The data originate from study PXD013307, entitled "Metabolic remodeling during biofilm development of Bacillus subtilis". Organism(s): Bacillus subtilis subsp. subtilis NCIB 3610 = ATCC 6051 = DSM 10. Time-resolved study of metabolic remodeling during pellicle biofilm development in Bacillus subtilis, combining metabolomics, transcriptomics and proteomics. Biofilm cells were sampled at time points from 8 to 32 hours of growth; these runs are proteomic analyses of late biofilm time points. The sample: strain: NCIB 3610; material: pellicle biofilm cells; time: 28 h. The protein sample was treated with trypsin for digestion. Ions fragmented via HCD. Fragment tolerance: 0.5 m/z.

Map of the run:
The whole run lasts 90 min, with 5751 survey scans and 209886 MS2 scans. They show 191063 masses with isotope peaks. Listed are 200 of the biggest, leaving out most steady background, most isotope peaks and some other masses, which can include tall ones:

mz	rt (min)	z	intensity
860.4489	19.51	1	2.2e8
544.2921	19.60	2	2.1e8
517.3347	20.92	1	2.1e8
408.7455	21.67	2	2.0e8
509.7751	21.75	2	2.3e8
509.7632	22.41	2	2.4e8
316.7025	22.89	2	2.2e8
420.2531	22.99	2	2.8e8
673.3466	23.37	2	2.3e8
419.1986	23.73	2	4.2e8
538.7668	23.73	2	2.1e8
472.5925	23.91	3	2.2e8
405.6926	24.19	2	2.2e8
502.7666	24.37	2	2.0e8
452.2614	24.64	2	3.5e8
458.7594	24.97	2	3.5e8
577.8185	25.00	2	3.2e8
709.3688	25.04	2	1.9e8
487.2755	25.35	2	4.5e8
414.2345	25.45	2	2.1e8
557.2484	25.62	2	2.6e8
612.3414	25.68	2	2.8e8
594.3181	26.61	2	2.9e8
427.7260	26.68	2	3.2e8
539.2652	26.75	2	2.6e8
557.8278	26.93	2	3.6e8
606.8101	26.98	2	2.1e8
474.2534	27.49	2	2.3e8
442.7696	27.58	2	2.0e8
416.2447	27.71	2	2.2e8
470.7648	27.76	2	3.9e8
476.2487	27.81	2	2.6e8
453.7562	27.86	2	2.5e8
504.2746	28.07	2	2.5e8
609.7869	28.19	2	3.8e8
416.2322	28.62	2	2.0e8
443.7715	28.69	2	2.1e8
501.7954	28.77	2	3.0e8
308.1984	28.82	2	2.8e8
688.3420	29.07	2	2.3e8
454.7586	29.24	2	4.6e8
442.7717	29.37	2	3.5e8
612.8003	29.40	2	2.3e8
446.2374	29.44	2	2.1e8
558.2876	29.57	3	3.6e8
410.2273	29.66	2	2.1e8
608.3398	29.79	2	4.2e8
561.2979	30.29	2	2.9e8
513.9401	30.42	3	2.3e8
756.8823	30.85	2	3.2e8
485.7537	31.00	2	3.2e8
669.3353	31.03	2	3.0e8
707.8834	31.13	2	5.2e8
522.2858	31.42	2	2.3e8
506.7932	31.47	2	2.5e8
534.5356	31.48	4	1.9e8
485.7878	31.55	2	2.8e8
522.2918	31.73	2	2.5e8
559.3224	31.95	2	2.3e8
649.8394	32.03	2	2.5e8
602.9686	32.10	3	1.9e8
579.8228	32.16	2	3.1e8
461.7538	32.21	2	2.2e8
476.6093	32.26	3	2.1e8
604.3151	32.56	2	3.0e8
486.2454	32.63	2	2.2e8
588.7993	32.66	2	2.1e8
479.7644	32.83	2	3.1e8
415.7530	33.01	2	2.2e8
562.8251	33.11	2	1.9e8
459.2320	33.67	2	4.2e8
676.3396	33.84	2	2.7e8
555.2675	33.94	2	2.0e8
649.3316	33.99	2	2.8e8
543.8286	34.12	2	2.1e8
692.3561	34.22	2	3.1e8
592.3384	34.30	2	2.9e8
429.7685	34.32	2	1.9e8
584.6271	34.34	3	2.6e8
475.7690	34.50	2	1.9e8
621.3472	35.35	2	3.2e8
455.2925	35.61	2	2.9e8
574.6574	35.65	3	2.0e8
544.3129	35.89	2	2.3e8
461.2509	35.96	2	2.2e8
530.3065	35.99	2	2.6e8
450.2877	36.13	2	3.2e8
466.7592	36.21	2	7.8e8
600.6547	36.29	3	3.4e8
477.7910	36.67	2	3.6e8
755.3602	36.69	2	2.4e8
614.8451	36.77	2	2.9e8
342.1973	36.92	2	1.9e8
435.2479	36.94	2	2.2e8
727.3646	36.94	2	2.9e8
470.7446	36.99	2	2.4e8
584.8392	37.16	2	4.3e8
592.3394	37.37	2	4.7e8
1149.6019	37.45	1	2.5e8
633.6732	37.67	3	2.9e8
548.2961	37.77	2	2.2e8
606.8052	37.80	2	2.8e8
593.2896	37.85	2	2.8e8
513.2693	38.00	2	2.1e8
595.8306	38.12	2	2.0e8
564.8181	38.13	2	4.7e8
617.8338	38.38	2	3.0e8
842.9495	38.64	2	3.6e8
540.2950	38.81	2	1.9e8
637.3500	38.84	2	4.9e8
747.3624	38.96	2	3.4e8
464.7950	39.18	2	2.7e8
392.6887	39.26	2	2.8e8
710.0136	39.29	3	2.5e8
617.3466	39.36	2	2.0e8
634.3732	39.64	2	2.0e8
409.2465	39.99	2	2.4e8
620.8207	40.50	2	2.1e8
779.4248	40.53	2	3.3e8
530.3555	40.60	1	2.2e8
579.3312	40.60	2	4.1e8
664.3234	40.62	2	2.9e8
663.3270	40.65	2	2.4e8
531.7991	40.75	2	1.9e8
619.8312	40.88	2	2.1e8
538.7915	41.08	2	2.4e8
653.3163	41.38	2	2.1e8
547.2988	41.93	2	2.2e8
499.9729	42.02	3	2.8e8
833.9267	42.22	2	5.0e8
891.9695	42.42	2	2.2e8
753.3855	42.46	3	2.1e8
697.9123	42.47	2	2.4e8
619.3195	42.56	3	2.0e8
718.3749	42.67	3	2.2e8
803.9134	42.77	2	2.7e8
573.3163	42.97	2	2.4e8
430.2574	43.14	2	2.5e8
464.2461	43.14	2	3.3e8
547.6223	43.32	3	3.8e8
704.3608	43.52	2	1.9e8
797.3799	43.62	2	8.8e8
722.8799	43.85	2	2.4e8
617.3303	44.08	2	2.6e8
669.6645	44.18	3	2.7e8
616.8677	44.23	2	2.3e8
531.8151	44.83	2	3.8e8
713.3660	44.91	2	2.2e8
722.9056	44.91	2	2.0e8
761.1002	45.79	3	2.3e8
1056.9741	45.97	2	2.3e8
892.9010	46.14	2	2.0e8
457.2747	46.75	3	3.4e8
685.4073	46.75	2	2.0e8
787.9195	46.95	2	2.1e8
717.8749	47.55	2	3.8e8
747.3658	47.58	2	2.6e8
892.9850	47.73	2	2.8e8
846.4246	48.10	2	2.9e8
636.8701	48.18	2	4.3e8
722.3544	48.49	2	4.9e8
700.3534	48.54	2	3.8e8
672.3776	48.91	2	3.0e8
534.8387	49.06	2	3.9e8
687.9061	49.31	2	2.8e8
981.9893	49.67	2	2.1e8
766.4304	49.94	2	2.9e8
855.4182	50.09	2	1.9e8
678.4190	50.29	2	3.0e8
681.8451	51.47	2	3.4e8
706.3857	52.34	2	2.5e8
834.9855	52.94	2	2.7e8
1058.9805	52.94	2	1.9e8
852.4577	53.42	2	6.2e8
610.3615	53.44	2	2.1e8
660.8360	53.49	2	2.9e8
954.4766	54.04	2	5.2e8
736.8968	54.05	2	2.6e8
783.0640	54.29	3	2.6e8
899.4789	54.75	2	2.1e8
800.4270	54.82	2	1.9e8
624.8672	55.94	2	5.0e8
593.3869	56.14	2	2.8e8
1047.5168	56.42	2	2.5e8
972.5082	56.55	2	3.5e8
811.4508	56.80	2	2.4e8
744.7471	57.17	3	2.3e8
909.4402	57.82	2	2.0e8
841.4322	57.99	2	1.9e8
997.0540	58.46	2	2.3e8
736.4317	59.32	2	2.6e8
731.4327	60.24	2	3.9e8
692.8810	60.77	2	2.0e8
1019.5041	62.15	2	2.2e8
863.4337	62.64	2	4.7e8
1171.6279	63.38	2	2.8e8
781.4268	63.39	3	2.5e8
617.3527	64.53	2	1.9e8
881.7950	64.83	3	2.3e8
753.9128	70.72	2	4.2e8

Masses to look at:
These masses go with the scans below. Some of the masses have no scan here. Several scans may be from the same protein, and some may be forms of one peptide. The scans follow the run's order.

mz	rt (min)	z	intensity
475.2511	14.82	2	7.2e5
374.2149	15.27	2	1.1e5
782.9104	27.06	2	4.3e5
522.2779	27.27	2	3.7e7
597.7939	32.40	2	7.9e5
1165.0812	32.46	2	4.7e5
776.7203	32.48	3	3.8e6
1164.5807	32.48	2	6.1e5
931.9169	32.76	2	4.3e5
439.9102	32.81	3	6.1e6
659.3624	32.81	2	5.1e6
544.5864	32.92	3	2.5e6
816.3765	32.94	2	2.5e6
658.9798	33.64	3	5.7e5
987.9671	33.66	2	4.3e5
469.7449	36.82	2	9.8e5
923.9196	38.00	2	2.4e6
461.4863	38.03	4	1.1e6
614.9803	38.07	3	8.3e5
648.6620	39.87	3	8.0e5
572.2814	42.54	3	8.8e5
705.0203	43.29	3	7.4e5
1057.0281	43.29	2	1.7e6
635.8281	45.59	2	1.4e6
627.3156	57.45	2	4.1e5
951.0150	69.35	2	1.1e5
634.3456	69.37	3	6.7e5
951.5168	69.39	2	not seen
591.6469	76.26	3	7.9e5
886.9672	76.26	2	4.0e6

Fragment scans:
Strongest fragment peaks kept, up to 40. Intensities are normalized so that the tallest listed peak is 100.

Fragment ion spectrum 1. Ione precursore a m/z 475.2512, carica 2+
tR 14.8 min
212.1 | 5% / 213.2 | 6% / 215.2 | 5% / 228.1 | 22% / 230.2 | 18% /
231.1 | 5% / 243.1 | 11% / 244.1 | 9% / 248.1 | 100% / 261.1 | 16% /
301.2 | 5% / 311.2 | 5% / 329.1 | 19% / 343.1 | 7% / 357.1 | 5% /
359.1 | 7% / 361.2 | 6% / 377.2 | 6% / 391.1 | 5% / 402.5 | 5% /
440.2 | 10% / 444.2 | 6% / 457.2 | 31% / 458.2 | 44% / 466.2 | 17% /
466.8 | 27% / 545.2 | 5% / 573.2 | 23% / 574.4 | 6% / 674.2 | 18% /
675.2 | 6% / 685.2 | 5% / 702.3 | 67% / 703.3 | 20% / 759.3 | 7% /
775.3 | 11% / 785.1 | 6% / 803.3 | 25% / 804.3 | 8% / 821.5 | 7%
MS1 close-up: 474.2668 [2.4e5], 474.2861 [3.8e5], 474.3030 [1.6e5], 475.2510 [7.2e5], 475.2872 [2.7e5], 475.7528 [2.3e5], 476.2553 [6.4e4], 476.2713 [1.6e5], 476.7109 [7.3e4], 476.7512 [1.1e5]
Fragment matches: 248.1 [y2+ +TK]; 377.2 [y3+ +E]; 357.1 [b3+ +RLS]; 444.2 [b4+ +S]; 573.2 [b5+ +E]; 702.3 [b6+ +E]; 803.3 [b7+ +T]; 230.2 [y2-H2O+]; 359.1 [y3-H2O+]; 775.3 [y7-H2O+]; 685.2 [b6-NH3+]; 329.1 [a3+]; 545.2 [a5+]; 466.2 [p-H2O++]; 574.4 [b5+ isotope]; 703.3 [b6+ isotope]; 804.3 [b7+ isotope]
Rank 1: RLSSEETK
Certainty: near certain

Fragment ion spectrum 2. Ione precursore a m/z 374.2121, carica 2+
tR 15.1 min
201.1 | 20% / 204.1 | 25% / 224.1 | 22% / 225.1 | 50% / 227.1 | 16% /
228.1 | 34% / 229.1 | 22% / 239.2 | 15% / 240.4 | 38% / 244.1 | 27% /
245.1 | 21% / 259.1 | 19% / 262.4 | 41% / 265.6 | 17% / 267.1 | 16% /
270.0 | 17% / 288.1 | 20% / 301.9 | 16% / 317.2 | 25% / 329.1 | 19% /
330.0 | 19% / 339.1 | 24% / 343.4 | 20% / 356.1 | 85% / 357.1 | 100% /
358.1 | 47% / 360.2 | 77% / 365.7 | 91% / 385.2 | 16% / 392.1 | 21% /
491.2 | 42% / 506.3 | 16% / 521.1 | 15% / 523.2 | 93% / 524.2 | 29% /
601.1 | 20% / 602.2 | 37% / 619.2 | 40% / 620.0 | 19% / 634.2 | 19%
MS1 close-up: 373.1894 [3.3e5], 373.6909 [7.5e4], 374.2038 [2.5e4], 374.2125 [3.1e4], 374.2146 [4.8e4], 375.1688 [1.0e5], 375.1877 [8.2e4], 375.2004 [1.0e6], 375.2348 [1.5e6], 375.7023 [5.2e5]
Fragment matches: 204.1 [y2+ +GK]; 392.1 [y4+ +GM]; 491.2 [y5+ +V]; 619.2 [y6+ +Q]; 356.1 [b3+ +KQV]; 239.2 [b2-H2O+]; 339.1 [b3-NH3+]; 385.2 [a4+]
Rank 1: KQVGMGK
Certainty: very likely

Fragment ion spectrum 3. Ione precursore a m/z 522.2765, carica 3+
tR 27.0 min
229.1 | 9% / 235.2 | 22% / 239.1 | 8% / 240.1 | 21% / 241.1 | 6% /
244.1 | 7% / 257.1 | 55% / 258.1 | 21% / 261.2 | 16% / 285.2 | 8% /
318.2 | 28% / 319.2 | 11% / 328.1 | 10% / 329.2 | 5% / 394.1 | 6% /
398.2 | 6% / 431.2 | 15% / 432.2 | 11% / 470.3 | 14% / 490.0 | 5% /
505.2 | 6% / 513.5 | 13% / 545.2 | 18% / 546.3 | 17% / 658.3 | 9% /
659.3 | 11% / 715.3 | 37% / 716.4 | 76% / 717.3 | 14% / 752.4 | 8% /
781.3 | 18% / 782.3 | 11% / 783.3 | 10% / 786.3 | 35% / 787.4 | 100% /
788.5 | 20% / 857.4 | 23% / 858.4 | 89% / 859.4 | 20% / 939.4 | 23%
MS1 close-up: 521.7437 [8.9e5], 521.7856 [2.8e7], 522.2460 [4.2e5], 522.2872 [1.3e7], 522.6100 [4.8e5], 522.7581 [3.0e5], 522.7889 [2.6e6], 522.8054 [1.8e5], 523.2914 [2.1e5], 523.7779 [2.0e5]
Fragment matches: 261.2 [y2+ +NK]; 752.4 [y7+]; 285.2 [a3+]
Rank 1: KSPSSYYGAIIHNK
Certainty: very likely

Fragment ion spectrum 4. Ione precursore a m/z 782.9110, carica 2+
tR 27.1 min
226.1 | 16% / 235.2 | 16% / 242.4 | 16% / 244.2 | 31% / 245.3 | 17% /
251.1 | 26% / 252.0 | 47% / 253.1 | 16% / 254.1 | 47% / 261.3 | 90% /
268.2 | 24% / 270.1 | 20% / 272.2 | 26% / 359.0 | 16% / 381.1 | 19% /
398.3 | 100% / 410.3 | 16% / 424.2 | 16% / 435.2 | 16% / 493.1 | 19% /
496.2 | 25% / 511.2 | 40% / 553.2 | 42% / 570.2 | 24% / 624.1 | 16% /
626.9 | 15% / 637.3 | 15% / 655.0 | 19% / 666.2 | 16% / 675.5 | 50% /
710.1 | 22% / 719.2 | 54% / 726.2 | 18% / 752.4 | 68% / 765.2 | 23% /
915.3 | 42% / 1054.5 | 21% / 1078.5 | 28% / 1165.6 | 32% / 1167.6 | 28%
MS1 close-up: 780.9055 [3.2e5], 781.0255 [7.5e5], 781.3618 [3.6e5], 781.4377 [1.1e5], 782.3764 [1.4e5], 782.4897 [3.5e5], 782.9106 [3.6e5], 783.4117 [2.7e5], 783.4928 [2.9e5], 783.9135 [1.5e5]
Fragment matches: 261.3 [y2+ +NK]; 398.3 [y3+ +H]; 511.2 [y4+ +I]; 752.4 [y7+ +GAI]; 1078.5 [y9+ +YY]; 1165.6 [y10+ +S]; 626.9 [y11++ +S]; 675.5 [y12++ +P]; 719.2 [y13++ +S]; 1054.5 [b10+]; 1167.6 [b11+ +I]; 381.1 [y3-NH3+]; 710.1 [b13++ or y13-H2O++]
Rank 1: KSPSSYYGAIIHNK
Certainty: near certain

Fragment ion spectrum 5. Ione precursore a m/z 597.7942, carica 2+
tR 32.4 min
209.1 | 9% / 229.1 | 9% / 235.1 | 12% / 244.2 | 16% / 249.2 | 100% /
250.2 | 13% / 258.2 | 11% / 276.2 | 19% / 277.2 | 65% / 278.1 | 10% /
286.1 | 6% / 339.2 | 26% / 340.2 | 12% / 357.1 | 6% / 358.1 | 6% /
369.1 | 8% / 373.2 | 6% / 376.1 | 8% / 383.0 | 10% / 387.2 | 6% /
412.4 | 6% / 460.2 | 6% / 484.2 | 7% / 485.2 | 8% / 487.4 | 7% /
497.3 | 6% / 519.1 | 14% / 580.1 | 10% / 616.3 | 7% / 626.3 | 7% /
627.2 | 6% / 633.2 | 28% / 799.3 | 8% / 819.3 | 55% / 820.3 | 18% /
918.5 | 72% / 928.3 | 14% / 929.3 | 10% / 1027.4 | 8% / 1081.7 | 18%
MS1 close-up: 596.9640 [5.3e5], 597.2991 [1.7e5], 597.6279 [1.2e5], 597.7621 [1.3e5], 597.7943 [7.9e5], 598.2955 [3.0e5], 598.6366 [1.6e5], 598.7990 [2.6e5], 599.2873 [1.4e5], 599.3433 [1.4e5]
Fragment matches: 276.2 [y2+ +EK]; 519.1 [y4+ +NE]; 633.2 [y5+ +N]; 819.3 [y6+ +W]; 918.5 [y7+ +V]; 277.2 [b2+ +LY]; 376.1 [b3+ +V]; 258.2 [y2-H2O+]; 387.2 [y3-H2O+]; 616.3 [y5-NH3+]; 358.1 [b3-H2O+]; 249.2 [a2+]; 820.3 [y6+ isotope]
Rank 1: LYVWNNEEK
Certainty: near certain

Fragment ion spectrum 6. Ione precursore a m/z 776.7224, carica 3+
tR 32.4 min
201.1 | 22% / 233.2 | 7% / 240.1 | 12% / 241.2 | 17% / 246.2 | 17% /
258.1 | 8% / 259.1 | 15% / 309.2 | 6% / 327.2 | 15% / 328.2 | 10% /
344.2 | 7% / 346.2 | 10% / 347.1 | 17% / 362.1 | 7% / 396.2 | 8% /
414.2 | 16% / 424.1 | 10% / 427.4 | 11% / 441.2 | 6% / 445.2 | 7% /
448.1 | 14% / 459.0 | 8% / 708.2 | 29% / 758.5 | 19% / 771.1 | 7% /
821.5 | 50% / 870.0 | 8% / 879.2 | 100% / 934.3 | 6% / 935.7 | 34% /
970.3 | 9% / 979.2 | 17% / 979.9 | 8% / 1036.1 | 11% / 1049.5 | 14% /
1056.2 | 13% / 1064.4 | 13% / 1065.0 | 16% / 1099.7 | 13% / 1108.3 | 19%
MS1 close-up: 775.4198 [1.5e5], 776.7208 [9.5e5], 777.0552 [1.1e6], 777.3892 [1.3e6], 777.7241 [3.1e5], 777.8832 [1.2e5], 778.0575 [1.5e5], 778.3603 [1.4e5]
Fragment matches: 246.2 [y2+ +VK]; 347.1 [y3+ +T]; 448.1 [y4+ +T]; 708.2 [y6+ +PY]; 821.5 [y14++]; 879.2 [y15++ +D]; 935.7 [y16++ +I]; 979.2 [y17++ +S]; 1036.1 [y18++ +N]; 1065.0 [y19++ +G]; 1108.3 [y20++ +S]; 201.1 [b2+ +LS]; 258.1 [b3+ +G]; 459.0 [b5+ +NS]; 870.0 [y15-H2O++]; 240.1 [b3-H2O+]; 441.2 [b5-H2O+]
Rank 1: LSGNSIDTNNGYRVEPYTTVK
Certainty: near certain

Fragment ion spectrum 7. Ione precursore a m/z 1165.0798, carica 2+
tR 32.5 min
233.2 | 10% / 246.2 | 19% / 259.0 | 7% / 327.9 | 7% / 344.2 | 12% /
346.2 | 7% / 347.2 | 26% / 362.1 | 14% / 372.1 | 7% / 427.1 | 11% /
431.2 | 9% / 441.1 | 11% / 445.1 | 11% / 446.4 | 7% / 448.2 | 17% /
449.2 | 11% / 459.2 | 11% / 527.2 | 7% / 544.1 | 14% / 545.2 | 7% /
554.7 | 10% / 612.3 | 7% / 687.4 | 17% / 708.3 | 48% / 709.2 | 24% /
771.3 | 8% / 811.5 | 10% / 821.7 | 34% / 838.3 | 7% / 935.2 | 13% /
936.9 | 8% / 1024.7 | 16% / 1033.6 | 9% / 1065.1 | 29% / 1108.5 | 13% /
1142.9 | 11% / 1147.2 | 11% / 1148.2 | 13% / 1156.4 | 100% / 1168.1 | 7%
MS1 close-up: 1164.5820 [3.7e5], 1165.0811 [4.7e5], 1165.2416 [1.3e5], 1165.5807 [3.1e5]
Against scan 6, the neutral mass is about 1.00 Da heavier. Recurring here: that scan's b5+, y2+, y3+, y4+, y6+, y14++, y19++ and y20++.
Fragment matches: 246.2 [y2+ +VK]; 347.2 [y3+ +T]; 448.2 [y4+ +T]; 708.3 [y6+ +PY]; 821.7 [y14++]; 1065.1 [y19++]; 1108.5 [y20++ +S]; 372.1 [b4+]; 459.2 [b5+ +S]; 687.4 [b7+ +ID]; 811.5 [b15++]; 441.1 [b5-H2O+]; 771.3 [b8-NH3+]; 344.2 [a4+]; 431.2 [a5+ or y4-NH3+]; 1156.4 [p-H2O++]; 709.2 [y6+ isotope]
Rank 1: LSGNSIDTNN(deam)GYRVEPYTTVK
Certainty: toss-up
Other possibilities: LSGNSIDTNNGYRVEPYTTVK selected as M+1 [long shot]; LSGNSIDTN(deam)NGYRVEPYTTVK [long shot]
The 1 Da shift has two readings: isotope or deamidation.

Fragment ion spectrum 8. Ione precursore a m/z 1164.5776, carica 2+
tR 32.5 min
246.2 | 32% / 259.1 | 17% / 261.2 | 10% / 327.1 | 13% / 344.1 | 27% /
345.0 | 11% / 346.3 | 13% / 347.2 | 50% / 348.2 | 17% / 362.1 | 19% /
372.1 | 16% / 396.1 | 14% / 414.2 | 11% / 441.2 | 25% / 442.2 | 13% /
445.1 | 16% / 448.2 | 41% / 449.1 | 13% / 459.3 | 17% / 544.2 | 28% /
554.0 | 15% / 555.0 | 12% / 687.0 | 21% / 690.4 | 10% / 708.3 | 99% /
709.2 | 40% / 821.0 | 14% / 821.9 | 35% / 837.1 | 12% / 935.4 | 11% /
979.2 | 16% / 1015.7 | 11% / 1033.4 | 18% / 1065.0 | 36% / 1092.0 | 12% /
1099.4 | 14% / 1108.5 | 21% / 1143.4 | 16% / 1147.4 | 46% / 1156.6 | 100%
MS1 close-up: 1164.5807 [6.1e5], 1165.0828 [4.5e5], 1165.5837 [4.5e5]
Same neutral mass as scan 6, in a different charge state and at about the same time. Shared peaks include scan 6's b5+, y2+, y3+, y4+, y6+, y16++, y17++ and y19++.
Fragment matches: 246.2 [y2+ +VK]; 347.2 [y3+ +T]; 448.2 [y4+ +T]; 708.3 [y6+ +PY]; 837.1 [y7+ +E]; 935.4 [y16++]; 979.2 [y17++ +S]; 1065.0 [y19++ +GN]; 372.1 [b4+]; 459.3 [b5+ +S]; 687.0 [b7+ +ID]; 441.2 [b5-H2O+]; 344.1 [a4+]; 544.2 [a6+]; 449.1 [y4+ isotope]; 709.2 [y6+ isotope]
Rank 1: LSGNSIDTNNGYRVEPYTTVK
Certainty: near certain

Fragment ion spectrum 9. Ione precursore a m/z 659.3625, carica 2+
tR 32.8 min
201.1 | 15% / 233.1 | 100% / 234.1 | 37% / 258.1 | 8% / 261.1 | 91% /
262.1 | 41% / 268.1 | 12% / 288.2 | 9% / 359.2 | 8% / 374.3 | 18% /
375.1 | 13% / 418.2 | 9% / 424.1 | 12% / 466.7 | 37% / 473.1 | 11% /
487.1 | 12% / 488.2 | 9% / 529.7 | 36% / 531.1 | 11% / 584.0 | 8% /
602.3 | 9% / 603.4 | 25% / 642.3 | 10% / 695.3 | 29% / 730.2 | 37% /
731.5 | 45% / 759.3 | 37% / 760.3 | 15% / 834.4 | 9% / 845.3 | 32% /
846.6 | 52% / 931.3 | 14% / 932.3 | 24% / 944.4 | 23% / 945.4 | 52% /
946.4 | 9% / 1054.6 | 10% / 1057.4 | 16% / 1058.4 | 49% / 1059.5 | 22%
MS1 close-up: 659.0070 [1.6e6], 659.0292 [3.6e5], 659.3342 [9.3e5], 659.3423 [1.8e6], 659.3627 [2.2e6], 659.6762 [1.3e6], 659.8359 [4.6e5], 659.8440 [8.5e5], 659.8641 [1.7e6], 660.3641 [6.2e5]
Fragment matches: 487.1 [y4+]; 730.2 [y6+ +SR]; 845.3 [y7+ +D]; 944.4 [y8+ +V]; 1057.4 [y9+ +L]; 529.7 [y9++]; 261.1 [b2+ +LF]; 374.3 [b3+ +L]; 233.1 [a2+]; 473.1 [b4+ or y8++]
Rank 1: LFLVDSRPQDK
Certainty: near certain

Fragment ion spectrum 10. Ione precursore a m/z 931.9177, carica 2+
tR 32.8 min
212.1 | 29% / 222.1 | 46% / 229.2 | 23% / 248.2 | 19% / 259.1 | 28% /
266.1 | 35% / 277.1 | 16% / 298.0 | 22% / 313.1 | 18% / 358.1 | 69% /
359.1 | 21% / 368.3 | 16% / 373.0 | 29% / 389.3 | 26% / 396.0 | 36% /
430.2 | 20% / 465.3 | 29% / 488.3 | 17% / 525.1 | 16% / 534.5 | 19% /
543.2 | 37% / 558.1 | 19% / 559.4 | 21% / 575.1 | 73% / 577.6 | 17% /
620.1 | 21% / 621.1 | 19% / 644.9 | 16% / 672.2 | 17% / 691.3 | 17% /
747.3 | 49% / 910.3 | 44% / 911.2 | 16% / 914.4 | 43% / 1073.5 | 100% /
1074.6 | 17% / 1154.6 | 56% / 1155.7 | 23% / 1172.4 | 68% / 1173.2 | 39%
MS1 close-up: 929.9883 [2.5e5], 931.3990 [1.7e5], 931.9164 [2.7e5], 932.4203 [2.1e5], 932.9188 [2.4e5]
Fragment matches: 389.3 [y3+ +TIR]; 747.3 [y7+]; 910.3 [y8+ +Y]; 1073.5 [y9+ +Y]; 1172.4 [y10+ +V]; 229.2 [b2+ +NN]; 358.1 [b3+ +E]; 691.3 [b6+ +M(ox)SV]; 672.2 [y6-H2O+]; 212.1 [b2-NH3+]; 575.1 [y5+ or b5-NH3+]; 359.1 [b3+ isotope]; 911.2 [y8+ isotope]; 1074.6 [y9+ isotope]
Rank 1: NNEM(ox)SVVYYGDGETIR
Certainty: near certain

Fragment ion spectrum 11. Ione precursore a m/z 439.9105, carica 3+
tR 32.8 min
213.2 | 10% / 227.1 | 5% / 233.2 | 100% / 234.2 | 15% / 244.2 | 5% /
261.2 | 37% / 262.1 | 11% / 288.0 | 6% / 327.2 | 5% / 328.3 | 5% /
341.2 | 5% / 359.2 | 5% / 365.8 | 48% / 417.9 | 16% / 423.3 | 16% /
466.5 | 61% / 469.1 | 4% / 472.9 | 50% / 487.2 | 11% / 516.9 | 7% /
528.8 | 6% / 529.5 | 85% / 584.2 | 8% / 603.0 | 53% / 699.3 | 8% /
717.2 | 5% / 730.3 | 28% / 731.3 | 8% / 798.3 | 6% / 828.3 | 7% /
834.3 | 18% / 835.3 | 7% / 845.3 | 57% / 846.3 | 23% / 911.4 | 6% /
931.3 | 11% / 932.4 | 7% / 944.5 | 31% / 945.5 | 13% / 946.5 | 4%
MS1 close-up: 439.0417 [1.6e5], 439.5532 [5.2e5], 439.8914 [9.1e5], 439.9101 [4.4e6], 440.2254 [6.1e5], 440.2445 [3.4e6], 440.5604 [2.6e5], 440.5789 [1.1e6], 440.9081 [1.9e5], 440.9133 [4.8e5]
The same neutral mass as scan 9, at another charge and at about the same time. Recurring here: scan 9's b2+, y4+, y6+, y7+, y8+ and y9++.
Fragment matches: 487.2 [y4+]; 730.3 [y6+ +SR]; 365.8 [y6++]; 845.3 [y7+ +D]; 423.3 [y7++]; 944.5 [y8+ +V]; 472.9 [y8++]; 529.5 [y9++ +L]; 603.0 [y10++ +F]; 261.2 [b2+ +LF]; 528.8 [b9++]; 469.1 [y4-H2O+]; 828.3 [y7-NH3+]; 233.2 [a2+]; 731.3 [y6+ isotope]; 846.3 [y7+ isotope]; 945.5 [y8+ isotope]
Rank 1: LFLVDSRPQDK
Certainty: near certain

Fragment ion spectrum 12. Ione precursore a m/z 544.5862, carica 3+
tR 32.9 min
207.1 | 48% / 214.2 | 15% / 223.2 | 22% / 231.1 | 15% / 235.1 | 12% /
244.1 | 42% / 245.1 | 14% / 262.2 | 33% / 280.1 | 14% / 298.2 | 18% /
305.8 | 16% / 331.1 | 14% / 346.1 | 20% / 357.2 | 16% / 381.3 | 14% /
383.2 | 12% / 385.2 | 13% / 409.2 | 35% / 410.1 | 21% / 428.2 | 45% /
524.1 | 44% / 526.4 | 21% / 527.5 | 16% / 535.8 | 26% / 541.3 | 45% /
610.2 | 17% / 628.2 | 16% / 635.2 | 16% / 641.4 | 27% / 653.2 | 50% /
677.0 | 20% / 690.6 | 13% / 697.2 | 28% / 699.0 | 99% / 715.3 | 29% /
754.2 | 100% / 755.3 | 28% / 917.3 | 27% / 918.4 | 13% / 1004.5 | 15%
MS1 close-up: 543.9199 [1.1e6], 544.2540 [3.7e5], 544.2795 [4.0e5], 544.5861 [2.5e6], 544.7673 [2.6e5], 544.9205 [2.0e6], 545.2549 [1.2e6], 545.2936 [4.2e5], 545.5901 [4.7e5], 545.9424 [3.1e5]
Fragment matches: 262.2 [y2+ +DK]; 409.2 [y3+ +F]; 524.1 [y4+ +D]; 653.2 [y5+ +E]; 754.2 [y6+ +T]; 917.3 [y7+ +Y]; 1004.5 [y8+ +S]; 244.1 [b2+ +KD]; 428.2 [b4+ +PS]; 541.3 [b5+ +I]; 628.2 [b6+ +S]; 715.3 [b7+ +S]; 635.2 [y5-H2O+]; 610.2 [b6-H2O+]; 755.3 [y6+ isotope]; 918.4 [y7+ isotope]
Rank 1: KDPSISSYTEDFDK
Certainty: near certain

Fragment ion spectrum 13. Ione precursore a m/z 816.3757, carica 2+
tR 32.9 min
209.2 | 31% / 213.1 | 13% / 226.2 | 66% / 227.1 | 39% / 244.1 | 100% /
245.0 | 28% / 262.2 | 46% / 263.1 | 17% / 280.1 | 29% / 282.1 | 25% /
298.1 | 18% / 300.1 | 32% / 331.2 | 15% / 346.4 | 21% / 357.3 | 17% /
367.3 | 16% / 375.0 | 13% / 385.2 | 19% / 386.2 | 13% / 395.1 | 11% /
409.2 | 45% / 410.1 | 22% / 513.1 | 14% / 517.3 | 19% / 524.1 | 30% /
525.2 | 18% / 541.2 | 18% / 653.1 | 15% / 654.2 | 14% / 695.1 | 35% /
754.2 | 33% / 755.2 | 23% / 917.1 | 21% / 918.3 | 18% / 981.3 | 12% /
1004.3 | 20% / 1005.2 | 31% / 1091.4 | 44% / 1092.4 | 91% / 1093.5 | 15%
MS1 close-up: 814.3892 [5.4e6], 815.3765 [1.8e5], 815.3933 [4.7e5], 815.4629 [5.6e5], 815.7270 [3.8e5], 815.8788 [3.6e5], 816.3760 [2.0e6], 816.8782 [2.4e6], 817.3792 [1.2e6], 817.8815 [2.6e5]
Same neutral mass as scan 12, at another charge and at about the same time. The peaks in common include that scan's b5+, y2+, y3+, y4+, y5+, y6+, y7+ and y8+.
Fragment matches: 262.2 [y2+ +DK]; 409.2 [y3+ +F]; 524.1 [y4+ +D]; 653.1 [y5+ +E]; 754.2 [y6+ +T]; 917.1 [y7+ +Y]; 1004.3 [y8+ +S]; 1091.4 [y9+ +S]; 695.1 [y12++ +PSI]; 244.1 [b2+ +KD]; 541.2 [b5+ +PSI]; 226.2 [b2-H2O+]; 513.1 [a5+]
Rank 1: KDPSISSYTEDFDK
Certainty: near certain

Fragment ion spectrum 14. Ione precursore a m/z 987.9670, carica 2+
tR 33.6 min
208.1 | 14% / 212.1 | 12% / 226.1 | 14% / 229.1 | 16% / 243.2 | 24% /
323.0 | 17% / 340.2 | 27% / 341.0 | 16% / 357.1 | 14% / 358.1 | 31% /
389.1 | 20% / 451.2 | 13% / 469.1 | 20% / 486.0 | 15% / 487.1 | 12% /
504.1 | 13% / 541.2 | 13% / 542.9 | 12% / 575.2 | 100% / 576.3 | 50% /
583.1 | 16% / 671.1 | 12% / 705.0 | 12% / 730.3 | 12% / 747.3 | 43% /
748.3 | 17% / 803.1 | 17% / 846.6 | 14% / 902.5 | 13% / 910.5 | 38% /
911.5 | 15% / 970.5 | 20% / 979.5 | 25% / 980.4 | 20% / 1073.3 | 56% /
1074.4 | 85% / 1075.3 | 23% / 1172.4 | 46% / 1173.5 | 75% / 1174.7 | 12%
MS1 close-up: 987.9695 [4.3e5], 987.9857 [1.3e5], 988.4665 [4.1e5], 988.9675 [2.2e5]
Against scan 10, this peptide measures about 112.10 Da heavier. Recurring here: that scan's y3+, y7+, y8+, y9+ and y10+. Moved by the same mass: scan 10's b6+ to 803.1 (b7+ here).
Fragment matches: 389.1 [y3+ +TIR]; 575.2 [y5+ +GE]; 747.3 [y7+ +GD]; 910.5 [y8+ +Y]; 1073.3 [y9+ +Y]; 1172.4 [y10+ +V]; 357.1 [b3+ +KNN]; 486.0 [b4+ +E]; 803.1 [b7+ +MSV]; 226.1 [b2-NH3+]; 340.2 [b3-NH3+]; 469.1 [b4-NH3+]; 576.3 [y5+ isotope]; 748.3 [y7+ isotope]; 911.5 [y8+ isotope]
Rank 1: KNNEMSVVYYGDGETIR
Certainty: near certain

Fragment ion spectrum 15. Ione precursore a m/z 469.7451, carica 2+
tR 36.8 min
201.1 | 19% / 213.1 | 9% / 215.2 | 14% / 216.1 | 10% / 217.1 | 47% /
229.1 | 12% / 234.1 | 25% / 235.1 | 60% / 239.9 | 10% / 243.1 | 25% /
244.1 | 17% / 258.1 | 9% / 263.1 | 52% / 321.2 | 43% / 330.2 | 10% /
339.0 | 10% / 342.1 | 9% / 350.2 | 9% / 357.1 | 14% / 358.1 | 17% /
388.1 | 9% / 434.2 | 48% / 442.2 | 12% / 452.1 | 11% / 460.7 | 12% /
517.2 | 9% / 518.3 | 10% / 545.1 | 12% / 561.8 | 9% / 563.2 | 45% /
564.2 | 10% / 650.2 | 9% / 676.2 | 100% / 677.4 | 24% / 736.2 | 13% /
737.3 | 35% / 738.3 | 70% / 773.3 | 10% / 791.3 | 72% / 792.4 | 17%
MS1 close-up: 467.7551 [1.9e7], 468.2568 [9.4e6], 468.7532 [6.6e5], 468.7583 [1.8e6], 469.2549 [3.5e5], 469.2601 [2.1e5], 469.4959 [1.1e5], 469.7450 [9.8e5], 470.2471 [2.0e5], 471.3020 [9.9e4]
Fragment matches: 234.1 [y2+ +SK]; 321.2 [y3+ +S]; 434.2 [y4+ +L]; 563.2 [y5+ +E]; 676.2 [y6+ +L]; 791.3 [y7+ +D]; 263.1 [b2+ +FD]; 358.1 [b3-H2O+]; 235.1 [a2+]; 460.7 [p-H2O++]; 564.2 [y5+ isotope]; 677.4 [y6+ isotope]
Rank 1: FDLELSSK
Certainty: near certain

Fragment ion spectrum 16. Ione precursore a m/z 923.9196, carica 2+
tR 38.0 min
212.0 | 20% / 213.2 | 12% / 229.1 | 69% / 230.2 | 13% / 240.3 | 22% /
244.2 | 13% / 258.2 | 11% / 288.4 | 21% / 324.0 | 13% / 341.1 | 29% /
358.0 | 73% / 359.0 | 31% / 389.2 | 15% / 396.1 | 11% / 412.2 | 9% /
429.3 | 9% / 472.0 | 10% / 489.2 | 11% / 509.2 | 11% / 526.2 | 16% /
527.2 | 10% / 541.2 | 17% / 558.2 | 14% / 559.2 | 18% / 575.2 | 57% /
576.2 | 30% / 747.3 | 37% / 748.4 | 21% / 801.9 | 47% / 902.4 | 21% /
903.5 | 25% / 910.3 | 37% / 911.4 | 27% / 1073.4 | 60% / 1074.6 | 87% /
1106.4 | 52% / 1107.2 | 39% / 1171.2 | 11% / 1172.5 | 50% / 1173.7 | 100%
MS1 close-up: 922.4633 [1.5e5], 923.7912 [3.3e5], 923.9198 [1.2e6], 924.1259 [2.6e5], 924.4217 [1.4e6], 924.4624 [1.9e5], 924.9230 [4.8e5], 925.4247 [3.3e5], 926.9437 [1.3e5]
Against scan 10, the neutral mass is about 16.00 Da lighter. The peaks in common include scan 10's b2+, b3+, y3+, y7+, y8+, y9+ and y10+.
Fragment matches: 389.2 [y3+ +TIR]; 575.2 [y5+ +GE]; 747.3 [y7+ +GD]; 910.3 [y8+ +Y]; 1073.4 [y9+ +Y]; 1172.5 [y10+ +V]; 229.1 [b2+ +NN]; 358.0 [b3+ +E]; 489.2 [b4+ +M]; 212.0 [b2-NH3+]; 341.1 [b3-NH3+]; 472.0 [b4-NH3+]; 559.2 [b5-NH3+]; 558.2 [y5-NH3+ or b5-H2O+]; 748.4 [y7+ isotope]; 911.4 [y8+ isotope]
Rank 1: NNEMSVVYYGDGETIR
Certainty: near certain

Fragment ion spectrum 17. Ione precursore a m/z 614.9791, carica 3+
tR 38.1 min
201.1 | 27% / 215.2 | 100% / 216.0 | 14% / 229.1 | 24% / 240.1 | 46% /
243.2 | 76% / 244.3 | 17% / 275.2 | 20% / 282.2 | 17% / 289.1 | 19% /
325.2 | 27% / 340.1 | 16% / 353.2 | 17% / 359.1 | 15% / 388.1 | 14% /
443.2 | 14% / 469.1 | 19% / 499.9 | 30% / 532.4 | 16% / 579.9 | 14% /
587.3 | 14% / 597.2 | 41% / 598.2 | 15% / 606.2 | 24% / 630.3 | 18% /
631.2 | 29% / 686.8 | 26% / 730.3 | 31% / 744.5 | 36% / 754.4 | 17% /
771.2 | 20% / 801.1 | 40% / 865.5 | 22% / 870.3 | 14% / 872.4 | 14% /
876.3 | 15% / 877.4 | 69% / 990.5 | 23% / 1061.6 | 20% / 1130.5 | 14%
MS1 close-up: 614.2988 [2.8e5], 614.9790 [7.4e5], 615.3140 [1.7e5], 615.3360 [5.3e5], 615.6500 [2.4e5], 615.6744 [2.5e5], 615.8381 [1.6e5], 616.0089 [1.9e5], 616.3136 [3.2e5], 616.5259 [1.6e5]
Fragment matches: 275.2 [y2+ +KK]; 388.1 [y3+ +I]; 754.4 [y6+ +HND]; 1130.5 [y9+ +NFD]; 630.3 [y10++ +E]; 686.8 [y11++ +I]; 744.5 [y12++ +D]; 801.1 [y13++ +I]; 865.5 [y14++ +E]; 243.2 [b2+ +IE]; 499.9 [y8-H2O++]; 215.2 [a2+]; 443.2 [a4+]
Rank 1: IEIDIENFDHNDIKK
Certainty: near certain

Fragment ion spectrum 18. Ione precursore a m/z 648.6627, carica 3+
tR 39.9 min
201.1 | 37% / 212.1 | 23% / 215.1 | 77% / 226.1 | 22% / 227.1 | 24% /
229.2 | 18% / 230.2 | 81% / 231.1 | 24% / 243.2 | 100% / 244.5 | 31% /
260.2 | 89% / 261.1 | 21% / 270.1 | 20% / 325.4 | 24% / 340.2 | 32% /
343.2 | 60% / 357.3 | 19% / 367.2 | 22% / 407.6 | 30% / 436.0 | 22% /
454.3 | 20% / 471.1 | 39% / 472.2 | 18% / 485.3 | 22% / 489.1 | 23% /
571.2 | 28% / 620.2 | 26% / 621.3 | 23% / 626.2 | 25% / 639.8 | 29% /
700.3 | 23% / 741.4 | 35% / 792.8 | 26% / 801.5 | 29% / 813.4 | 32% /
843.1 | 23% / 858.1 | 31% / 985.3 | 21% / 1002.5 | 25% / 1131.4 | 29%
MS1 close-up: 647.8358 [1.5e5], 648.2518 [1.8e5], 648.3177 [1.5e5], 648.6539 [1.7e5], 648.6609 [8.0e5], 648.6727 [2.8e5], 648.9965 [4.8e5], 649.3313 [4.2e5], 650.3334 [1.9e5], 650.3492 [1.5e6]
Fragment matches: 260.2 [y2+ +IK]; 489.1 [y4+ +ND]; 626.2 [y5+ +H]; 741.4 [y6+ +D]; 1002.5 [y8+ +NF]; 1131.4 [y9+ +E]; 801.5 [y13++]; 858.1 [y14++ +I]; 230.2 [b2+ +TK]; 343.2 [b3+ +I]; 700.3 [b6+ +EID]; 813.4 [b7+ +I]; 843.1 [b14++]; 357.3 [y3-H2O+]; 212.1 [b2-H2O+]; 454.3 [b4-H2O+]
Rank 1: TKIEIDIENFDHNDIK
Certainty: near certain

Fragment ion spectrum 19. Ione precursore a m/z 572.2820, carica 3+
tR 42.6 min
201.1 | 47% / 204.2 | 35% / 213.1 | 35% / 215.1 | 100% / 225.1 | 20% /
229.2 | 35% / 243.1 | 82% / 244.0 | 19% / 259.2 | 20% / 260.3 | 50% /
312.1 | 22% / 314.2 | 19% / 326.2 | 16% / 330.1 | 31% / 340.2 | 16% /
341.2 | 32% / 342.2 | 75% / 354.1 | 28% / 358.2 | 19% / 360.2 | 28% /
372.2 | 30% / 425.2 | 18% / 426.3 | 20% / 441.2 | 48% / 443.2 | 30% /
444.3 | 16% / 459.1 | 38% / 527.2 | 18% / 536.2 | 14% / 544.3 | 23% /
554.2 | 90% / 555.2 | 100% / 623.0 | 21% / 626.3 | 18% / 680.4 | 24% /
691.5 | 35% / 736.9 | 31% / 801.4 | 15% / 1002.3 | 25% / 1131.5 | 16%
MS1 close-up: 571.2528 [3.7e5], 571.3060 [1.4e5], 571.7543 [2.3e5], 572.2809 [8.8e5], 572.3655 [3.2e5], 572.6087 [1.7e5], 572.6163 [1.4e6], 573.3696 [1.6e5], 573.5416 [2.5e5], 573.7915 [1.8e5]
Relative to scan 17, this peptide measures about 128.09 Da lighter. Recurring here: scan 17's b2+. Shifted by that mass, divided by the ion's charge: scan 17's y3+ to 260.3 (y2+ here), y6+ to 626.3 (y5+ here), y9+ to 1002.3 (y8+ here), y11++ to 623.0 (y10++ here), y12++ to 680.4 (y11++ here).
Fragment matches: 260.3 [y2+ +IK]; 626.3 [y5+ +HND]; 1002.3 [y8+ +NFD]; 1131.5 [y9+ +E]; 623.0 [y10++ +I]; 680.4 [y11++ +D]; 736.9 [y12++ +I]; 801.4 [y13++ +E]; 243.1 [b2+ +IE]; 358.2 [y3-NH3+]; 225.1 [b2-H2O+]; 536.2 [b9-H2O++]; 215.1 [a2+]
Rank 1: IEIDIENFDHNDIK
Certainty: near certain

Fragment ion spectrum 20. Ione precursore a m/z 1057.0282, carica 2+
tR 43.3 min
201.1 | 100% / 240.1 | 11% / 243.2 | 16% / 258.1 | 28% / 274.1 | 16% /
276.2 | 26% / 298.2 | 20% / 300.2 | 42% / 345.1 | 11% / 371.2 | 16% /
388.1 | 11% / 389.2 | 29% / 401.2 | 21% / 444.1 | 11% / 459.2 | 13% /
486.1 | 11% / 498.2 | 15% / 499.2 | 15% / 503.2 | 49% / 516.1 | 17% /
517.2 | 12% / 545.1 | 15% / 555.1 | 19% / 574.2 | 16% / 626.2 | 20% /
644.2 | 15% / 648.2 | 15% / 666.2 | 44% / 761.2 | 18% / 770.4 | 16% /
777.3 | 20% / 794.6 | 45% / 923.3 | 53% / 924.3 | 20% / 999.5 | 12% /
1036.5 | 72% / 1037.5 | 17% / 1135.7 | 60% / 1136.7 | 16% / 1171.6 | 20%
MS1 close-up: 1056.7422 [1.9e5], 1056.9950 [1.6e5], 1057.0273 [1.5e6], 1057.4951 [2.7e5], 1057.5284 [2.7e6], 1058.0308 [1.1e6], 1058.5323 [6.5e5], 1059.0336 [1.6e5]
Fragment matches: 276.2 [y2+ +EK]; 389.2 [y3+ +I]; 503.2 [y4+ +N]; 666.2 [y5+ +Y]; 794.6 [y6+ +Q]; 923.3 [y7+ +E]; 1036.5 [y8+ +I]; 1135.7 [y9+ +V]; 201.1 [b2+ +SL]; 300.2 [b3+ +V]; 401.2 [b4+ +T]; 516.1 [b5+ +D]; 644.2 [b7+ +GA]; 258.1 [y2-H2O+]; 371.2 [y3-H2O+]; 777.3 [y6-NH3+]; 498.2 [b5-H2O+]; 555.1 [b6-H2O+]; 626.2 [b7-H2O+]; 545.1 [a6+]; 924.3 [y7+ isotope]; 1037.5 [y8+ isotope]; 1136.7 [y9+ isotope]
Rank 1: SLVTDGANGYVIEQYNIEK
Certainty: near certain

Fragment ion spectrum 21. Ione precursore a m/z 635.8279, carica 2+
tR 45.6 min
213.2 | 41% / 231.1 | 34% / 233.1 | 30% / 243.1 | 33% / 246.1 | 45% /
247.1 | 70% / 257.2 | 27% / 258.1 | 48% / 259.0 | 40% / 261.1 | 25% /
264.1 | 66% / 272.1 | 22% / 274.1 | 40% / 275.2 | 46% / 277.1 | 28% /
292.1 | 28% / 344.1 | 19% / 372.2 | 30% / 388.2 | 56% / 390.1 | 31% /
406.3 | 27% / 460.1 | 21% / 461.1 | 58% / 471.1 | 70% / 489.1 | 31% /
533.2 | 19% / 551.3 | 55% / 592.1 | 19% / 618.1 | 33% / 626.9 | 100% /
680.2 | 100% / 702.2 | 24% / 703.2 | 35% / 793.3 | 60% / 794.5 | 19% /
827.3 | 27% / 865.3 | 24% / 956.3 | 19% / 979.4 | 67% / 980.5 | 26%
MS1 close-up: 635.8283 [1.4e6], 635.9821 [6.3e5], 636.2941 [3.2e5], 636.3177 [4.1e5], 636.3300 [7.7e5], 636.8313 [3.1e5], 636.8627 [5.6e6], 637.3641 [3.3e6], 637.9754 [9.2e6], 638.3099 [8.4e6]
Fragment matches: 275.2 [y2+ +QK]; 388.2 [y3+ +L]; 551.3 [y4+ +Y]; 680.2 [y5+ +E]; 793.3 [y6+ +I]; 979.4 [y7+ +W]; 292.1 [b2+ +QY]; 257.2 [y2-H2O+]; 274.1 [b2-H2O+]; 460.1 [b3-H2O+]; 461.1 [b3-NH3+]; 702.2 [b5-H2O+]; 865.3 [b6-H2O+]; 264.1 [a2+]; 626.9 [p-H2O++]; 794.5 [y6+ isotope]; 980.5 [y7+ isotope]
Rank 1: QYWIEYLQK
Certainty: near certain

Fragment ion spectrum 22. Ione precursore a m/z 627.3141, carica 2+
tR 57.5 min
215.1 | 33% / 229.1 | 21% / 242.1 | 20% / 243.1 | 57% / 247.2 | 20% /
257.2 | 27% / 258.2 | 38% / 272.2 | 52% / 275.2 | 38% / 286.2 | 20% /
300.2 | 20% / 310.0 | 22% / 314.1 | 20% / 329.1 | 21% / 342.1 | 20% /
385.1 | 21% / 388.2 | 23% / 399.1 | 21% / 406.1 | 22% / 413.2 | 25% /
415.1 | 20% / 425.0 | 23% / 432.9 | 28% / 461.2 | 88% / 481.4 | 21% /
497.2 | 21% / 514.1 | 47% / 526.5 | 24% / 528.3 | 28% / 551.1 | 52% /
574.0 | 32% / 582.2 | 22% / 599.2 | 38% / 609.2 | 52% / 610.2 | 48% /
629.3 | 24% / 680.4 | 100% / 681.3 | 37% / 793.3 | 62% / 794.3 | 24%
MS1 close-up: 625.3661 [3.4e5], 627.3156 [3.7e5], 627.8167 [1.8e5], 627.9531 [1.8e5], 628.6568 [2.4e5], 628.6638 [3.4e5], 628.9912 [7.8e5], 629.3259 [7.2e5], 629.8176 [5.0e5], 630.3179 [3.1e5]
Relative to scan 21, the neutral mass is about 17.03 Da lighter. Shared peaks include scan 21's y3+, y4+, y5+ and y6+.
Fragment matches: 388.2 [y3+ +LQK]; 551.1 [y4+ +Y]; 680.4 [y5+ +E]; 793.3 [y6+ +I]; 461.2 [b3+ +(pyro)-QYW]; 247.2 [a2+]; 257.2 [b2-H2O+ or y2-H2O+]; 275.2 [y2+ or b2+]; 681.3 [y5+ isotope]; 794.3 [y6+ isotope]
Rank 1: (pyro)-QYWIEYLQK
Certainty: near certain

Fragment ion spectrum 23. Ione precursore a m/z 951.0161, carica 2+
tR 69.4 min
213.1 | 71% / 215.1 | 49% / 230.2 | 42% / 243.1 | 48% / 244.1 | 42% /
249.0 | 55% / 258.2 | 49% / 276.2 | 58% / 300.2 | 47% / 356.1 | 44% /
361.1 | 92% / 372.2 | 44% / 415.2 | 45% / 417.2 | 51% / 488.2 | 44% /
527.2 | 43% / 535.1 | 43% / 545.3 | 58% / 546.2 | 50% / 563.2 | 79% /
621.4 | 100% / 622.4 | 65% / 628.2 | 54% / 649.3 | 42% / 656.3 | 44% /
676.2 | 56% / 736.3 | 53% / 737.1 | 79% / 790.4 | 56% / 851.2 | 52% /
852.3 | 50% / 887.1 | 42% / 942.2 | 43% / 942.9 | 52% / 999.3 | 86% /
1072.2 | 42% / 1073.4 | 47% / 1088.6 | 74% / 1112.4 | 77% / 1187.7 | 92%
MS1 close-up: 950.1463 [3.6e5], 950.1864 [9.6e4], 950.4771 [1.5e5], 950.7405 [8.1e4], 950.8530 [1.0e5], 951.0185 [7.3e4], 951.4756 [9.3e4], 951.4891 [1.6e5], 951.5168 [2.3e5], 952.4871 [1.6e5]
Fragment matches: 361.1 [y3+ +SVR]; 621.4 [y5+ +FL]; 736.3 [y6+ +D]; 851.2 [y7+ +D]; 887.1 [y15++]; 276.2 [b2+ +KF]; 563.2 [b5+ +TSV]; 676.2 [b6+ +I]; 790.4 [b7+ +N]; 942.2 [p-H2O++]
Rank 1: KFTSVINLFDDFLSVR
Certainty: near certain

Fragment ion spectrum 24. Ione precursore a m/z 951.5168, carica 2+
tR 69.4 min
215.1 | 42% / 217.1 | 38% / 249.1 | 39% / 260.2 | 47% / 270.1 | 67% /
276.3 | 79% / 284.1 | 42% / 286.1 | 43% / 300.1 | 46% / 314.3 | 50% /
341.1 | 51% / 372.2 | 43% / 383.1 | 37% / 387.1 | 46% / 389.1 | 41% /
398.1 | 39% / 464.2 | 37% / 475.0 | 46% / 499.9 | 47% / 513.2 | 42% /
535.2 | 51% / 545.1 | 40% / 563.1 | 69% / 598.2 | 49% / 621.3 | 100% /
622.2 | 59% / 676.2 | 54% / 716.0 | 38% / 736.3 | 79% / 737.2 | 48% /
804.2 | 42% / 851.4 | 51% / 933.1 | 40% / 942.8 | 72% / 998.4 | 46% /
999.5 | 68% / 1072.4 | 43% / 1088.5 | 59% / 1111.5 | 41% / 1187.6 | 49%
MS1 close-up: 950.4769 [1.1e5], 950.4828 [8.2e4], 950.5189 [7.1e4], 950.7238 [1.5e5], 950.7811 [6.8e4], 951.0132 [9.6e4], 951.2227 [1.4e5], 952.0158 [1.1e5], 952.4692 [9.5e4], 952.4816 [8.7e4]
Fragment matches: 621.3 [y5+]; 736.3 [y6+ +D]; 851.4 [y7+ +D]; 998.4 [y8+ +F]; 499.9 [y8++]; 1111.5 [y9+ +L]; 464.2 [b4+]; 563.1 [b5+ +V]; 676.2 [b6+ +I]; 545.1 [b5-H2O+]; 737.2 [y6+ isotope]
Rank 1: KFTSVINLFDDFLSVR selected as M+1
Certainty: near certain

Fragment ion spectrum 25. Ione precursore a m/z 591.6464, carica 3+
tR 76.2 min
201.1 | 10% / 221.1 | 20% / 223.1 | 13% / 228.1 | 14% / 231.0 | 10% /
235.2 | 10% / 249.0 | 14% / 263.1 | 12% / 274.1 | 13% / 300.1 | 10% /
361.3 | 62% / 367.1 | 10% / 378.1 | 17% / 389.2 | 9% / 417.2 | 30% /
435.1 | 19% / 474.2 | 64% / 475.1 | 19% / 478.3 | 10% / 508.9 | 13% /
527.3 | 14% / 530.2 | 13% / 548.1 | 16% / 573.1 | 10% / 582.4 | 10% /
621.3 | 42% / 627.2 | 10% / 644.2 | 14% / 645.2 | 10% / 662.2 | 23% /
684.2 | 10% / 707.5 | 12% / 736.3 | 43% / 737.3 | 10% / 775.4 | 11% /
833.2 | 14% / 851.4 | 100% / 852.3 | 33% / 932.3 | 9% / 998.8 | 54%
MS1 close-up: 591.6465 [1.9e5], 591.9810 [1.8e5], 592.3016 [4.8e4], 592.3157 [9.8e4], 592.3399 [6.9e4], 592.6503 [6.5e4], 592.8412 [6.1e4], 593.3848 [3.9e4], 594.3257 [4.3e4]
Against scan 23, the neutral mass is about 128.10 Da lighter. Recurring here: that scan's y3+, y5+, y6+ and y7+. Shifted by that mass: scan 23's b5+ to 435.1 (b4+ here), b7+ to 662.2 (b6+ here).
Fragment matches: 274.1 [y2+ +VR]; 361.3 [y3+ +S]; 474.2 [y4+ +L]; 621.3 [y5+ +F]; 736.3 [y6+ +D]; 851.4 [y7+ +D]; 249.0 [b2+ +FT]; 435.1 [b4+ +SV]; 662.2 [b6+ +IN]; 775.4 [b7+ +L]; 231.0 [b2-H2O+]; 530.2 [b5-H2O+]; 221.1 [a2+]; 417.2 [b4-H2O+ or y7-H2O++]; 475.1 [y4+ isotope]; 737.3 [y6+ isotope]; 852.3 [y7+ isotope]
Rank 1: FTSVINLFDDFLSVR
Certainty: near certain

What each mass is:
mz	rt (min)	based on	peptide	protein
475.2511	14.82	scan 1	RLSSEETK	tagE
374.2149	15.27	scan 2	KQVGMGK	tagE
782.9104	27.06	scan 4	KSPSSYYGAIIHNK	tagE
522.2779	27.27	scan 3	KSPSSYYGAIIHNK	tagE
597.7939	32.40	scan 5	LYVWNNEEK	tagE
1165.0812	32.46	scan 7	LSGNSIDTNN(deam)GYRVEPYTTVK (uncertain)	tagE
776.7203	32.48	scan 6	LSGNSIDTNNGYRVEPYTTVK	tagE
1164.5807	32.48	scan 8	LSGNSIDTNNGYRVEPYTTVK	tagE
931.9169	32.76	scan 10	NNEM(ox)SVVYYGDGETIR	tagE
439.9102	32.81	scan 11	LFLVDSRPQDK	tagE
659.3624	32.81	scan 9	LFLVDSRPQDK	tagE
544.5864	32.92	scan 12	KDPSISSYTEDFDK	tagE
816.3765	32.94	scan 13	KDPSISSYTEDFDK	tagE
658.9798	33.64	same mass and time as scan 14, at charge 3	KNNEMSVVYYGDGETIR	tagE
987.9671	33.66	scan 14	KNNEMSVVYYGDGETIR	tagE
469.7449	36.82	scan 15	FDLELSSK	tagE
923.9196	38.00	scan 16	NNEMSVVYYGDGETIR	tagE
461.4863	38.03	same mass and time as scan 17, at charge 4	IEIDIENFDHNDIKK	tagE
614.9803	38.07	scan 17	IEIDIENFDHNDIKK	tagE
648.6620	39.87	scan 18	TKIEIDIENFDHNDIK	tagE
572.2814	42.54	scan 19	IEIDIENFDHNDIK	tagE
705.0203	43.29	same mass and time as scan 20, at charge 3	SLVTDGANGYVIEQYNIEK	tagE
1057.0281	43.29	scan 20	SLVTDGANGYVIEQYNIEK	tagE
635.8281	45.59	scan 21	QYWIEYLQK	tagE
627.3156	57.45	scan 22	(pyro)-QYWIEYLQK	tagE
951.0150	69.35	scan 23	KFTSVINLFDDFLSVR	tagE
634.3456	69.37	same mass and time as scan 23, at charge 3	KFTSVINLFDDFLSVR	tagE
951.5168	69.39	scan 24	KFTSVINLFDDFLSVR selected as M+1	tagE
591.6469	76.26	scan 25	FTSVINLFDDFLSVR	tagE
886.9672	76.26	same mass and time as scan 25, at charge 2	FTSVINLFDDFLSVR	tagE

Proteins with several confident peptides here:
- Scans 1, 2, 3, 4, 5, 6, 7, 8, 9, 10, 11, 12, 13, 14, 15, 16, 17, 18, 19, 20, 21, 22, 23, 24 and 25: 17 peptides of Poly(glycerol-phosphate) alpha-glucosyltransferase (tagE, P13484). These scans cover residues 59-66, 79-94, 112-118, 130-146, 199-207, 233-241, 248-258, 265-278, 459-477, 539-569 and 632-660 of its 673 residues.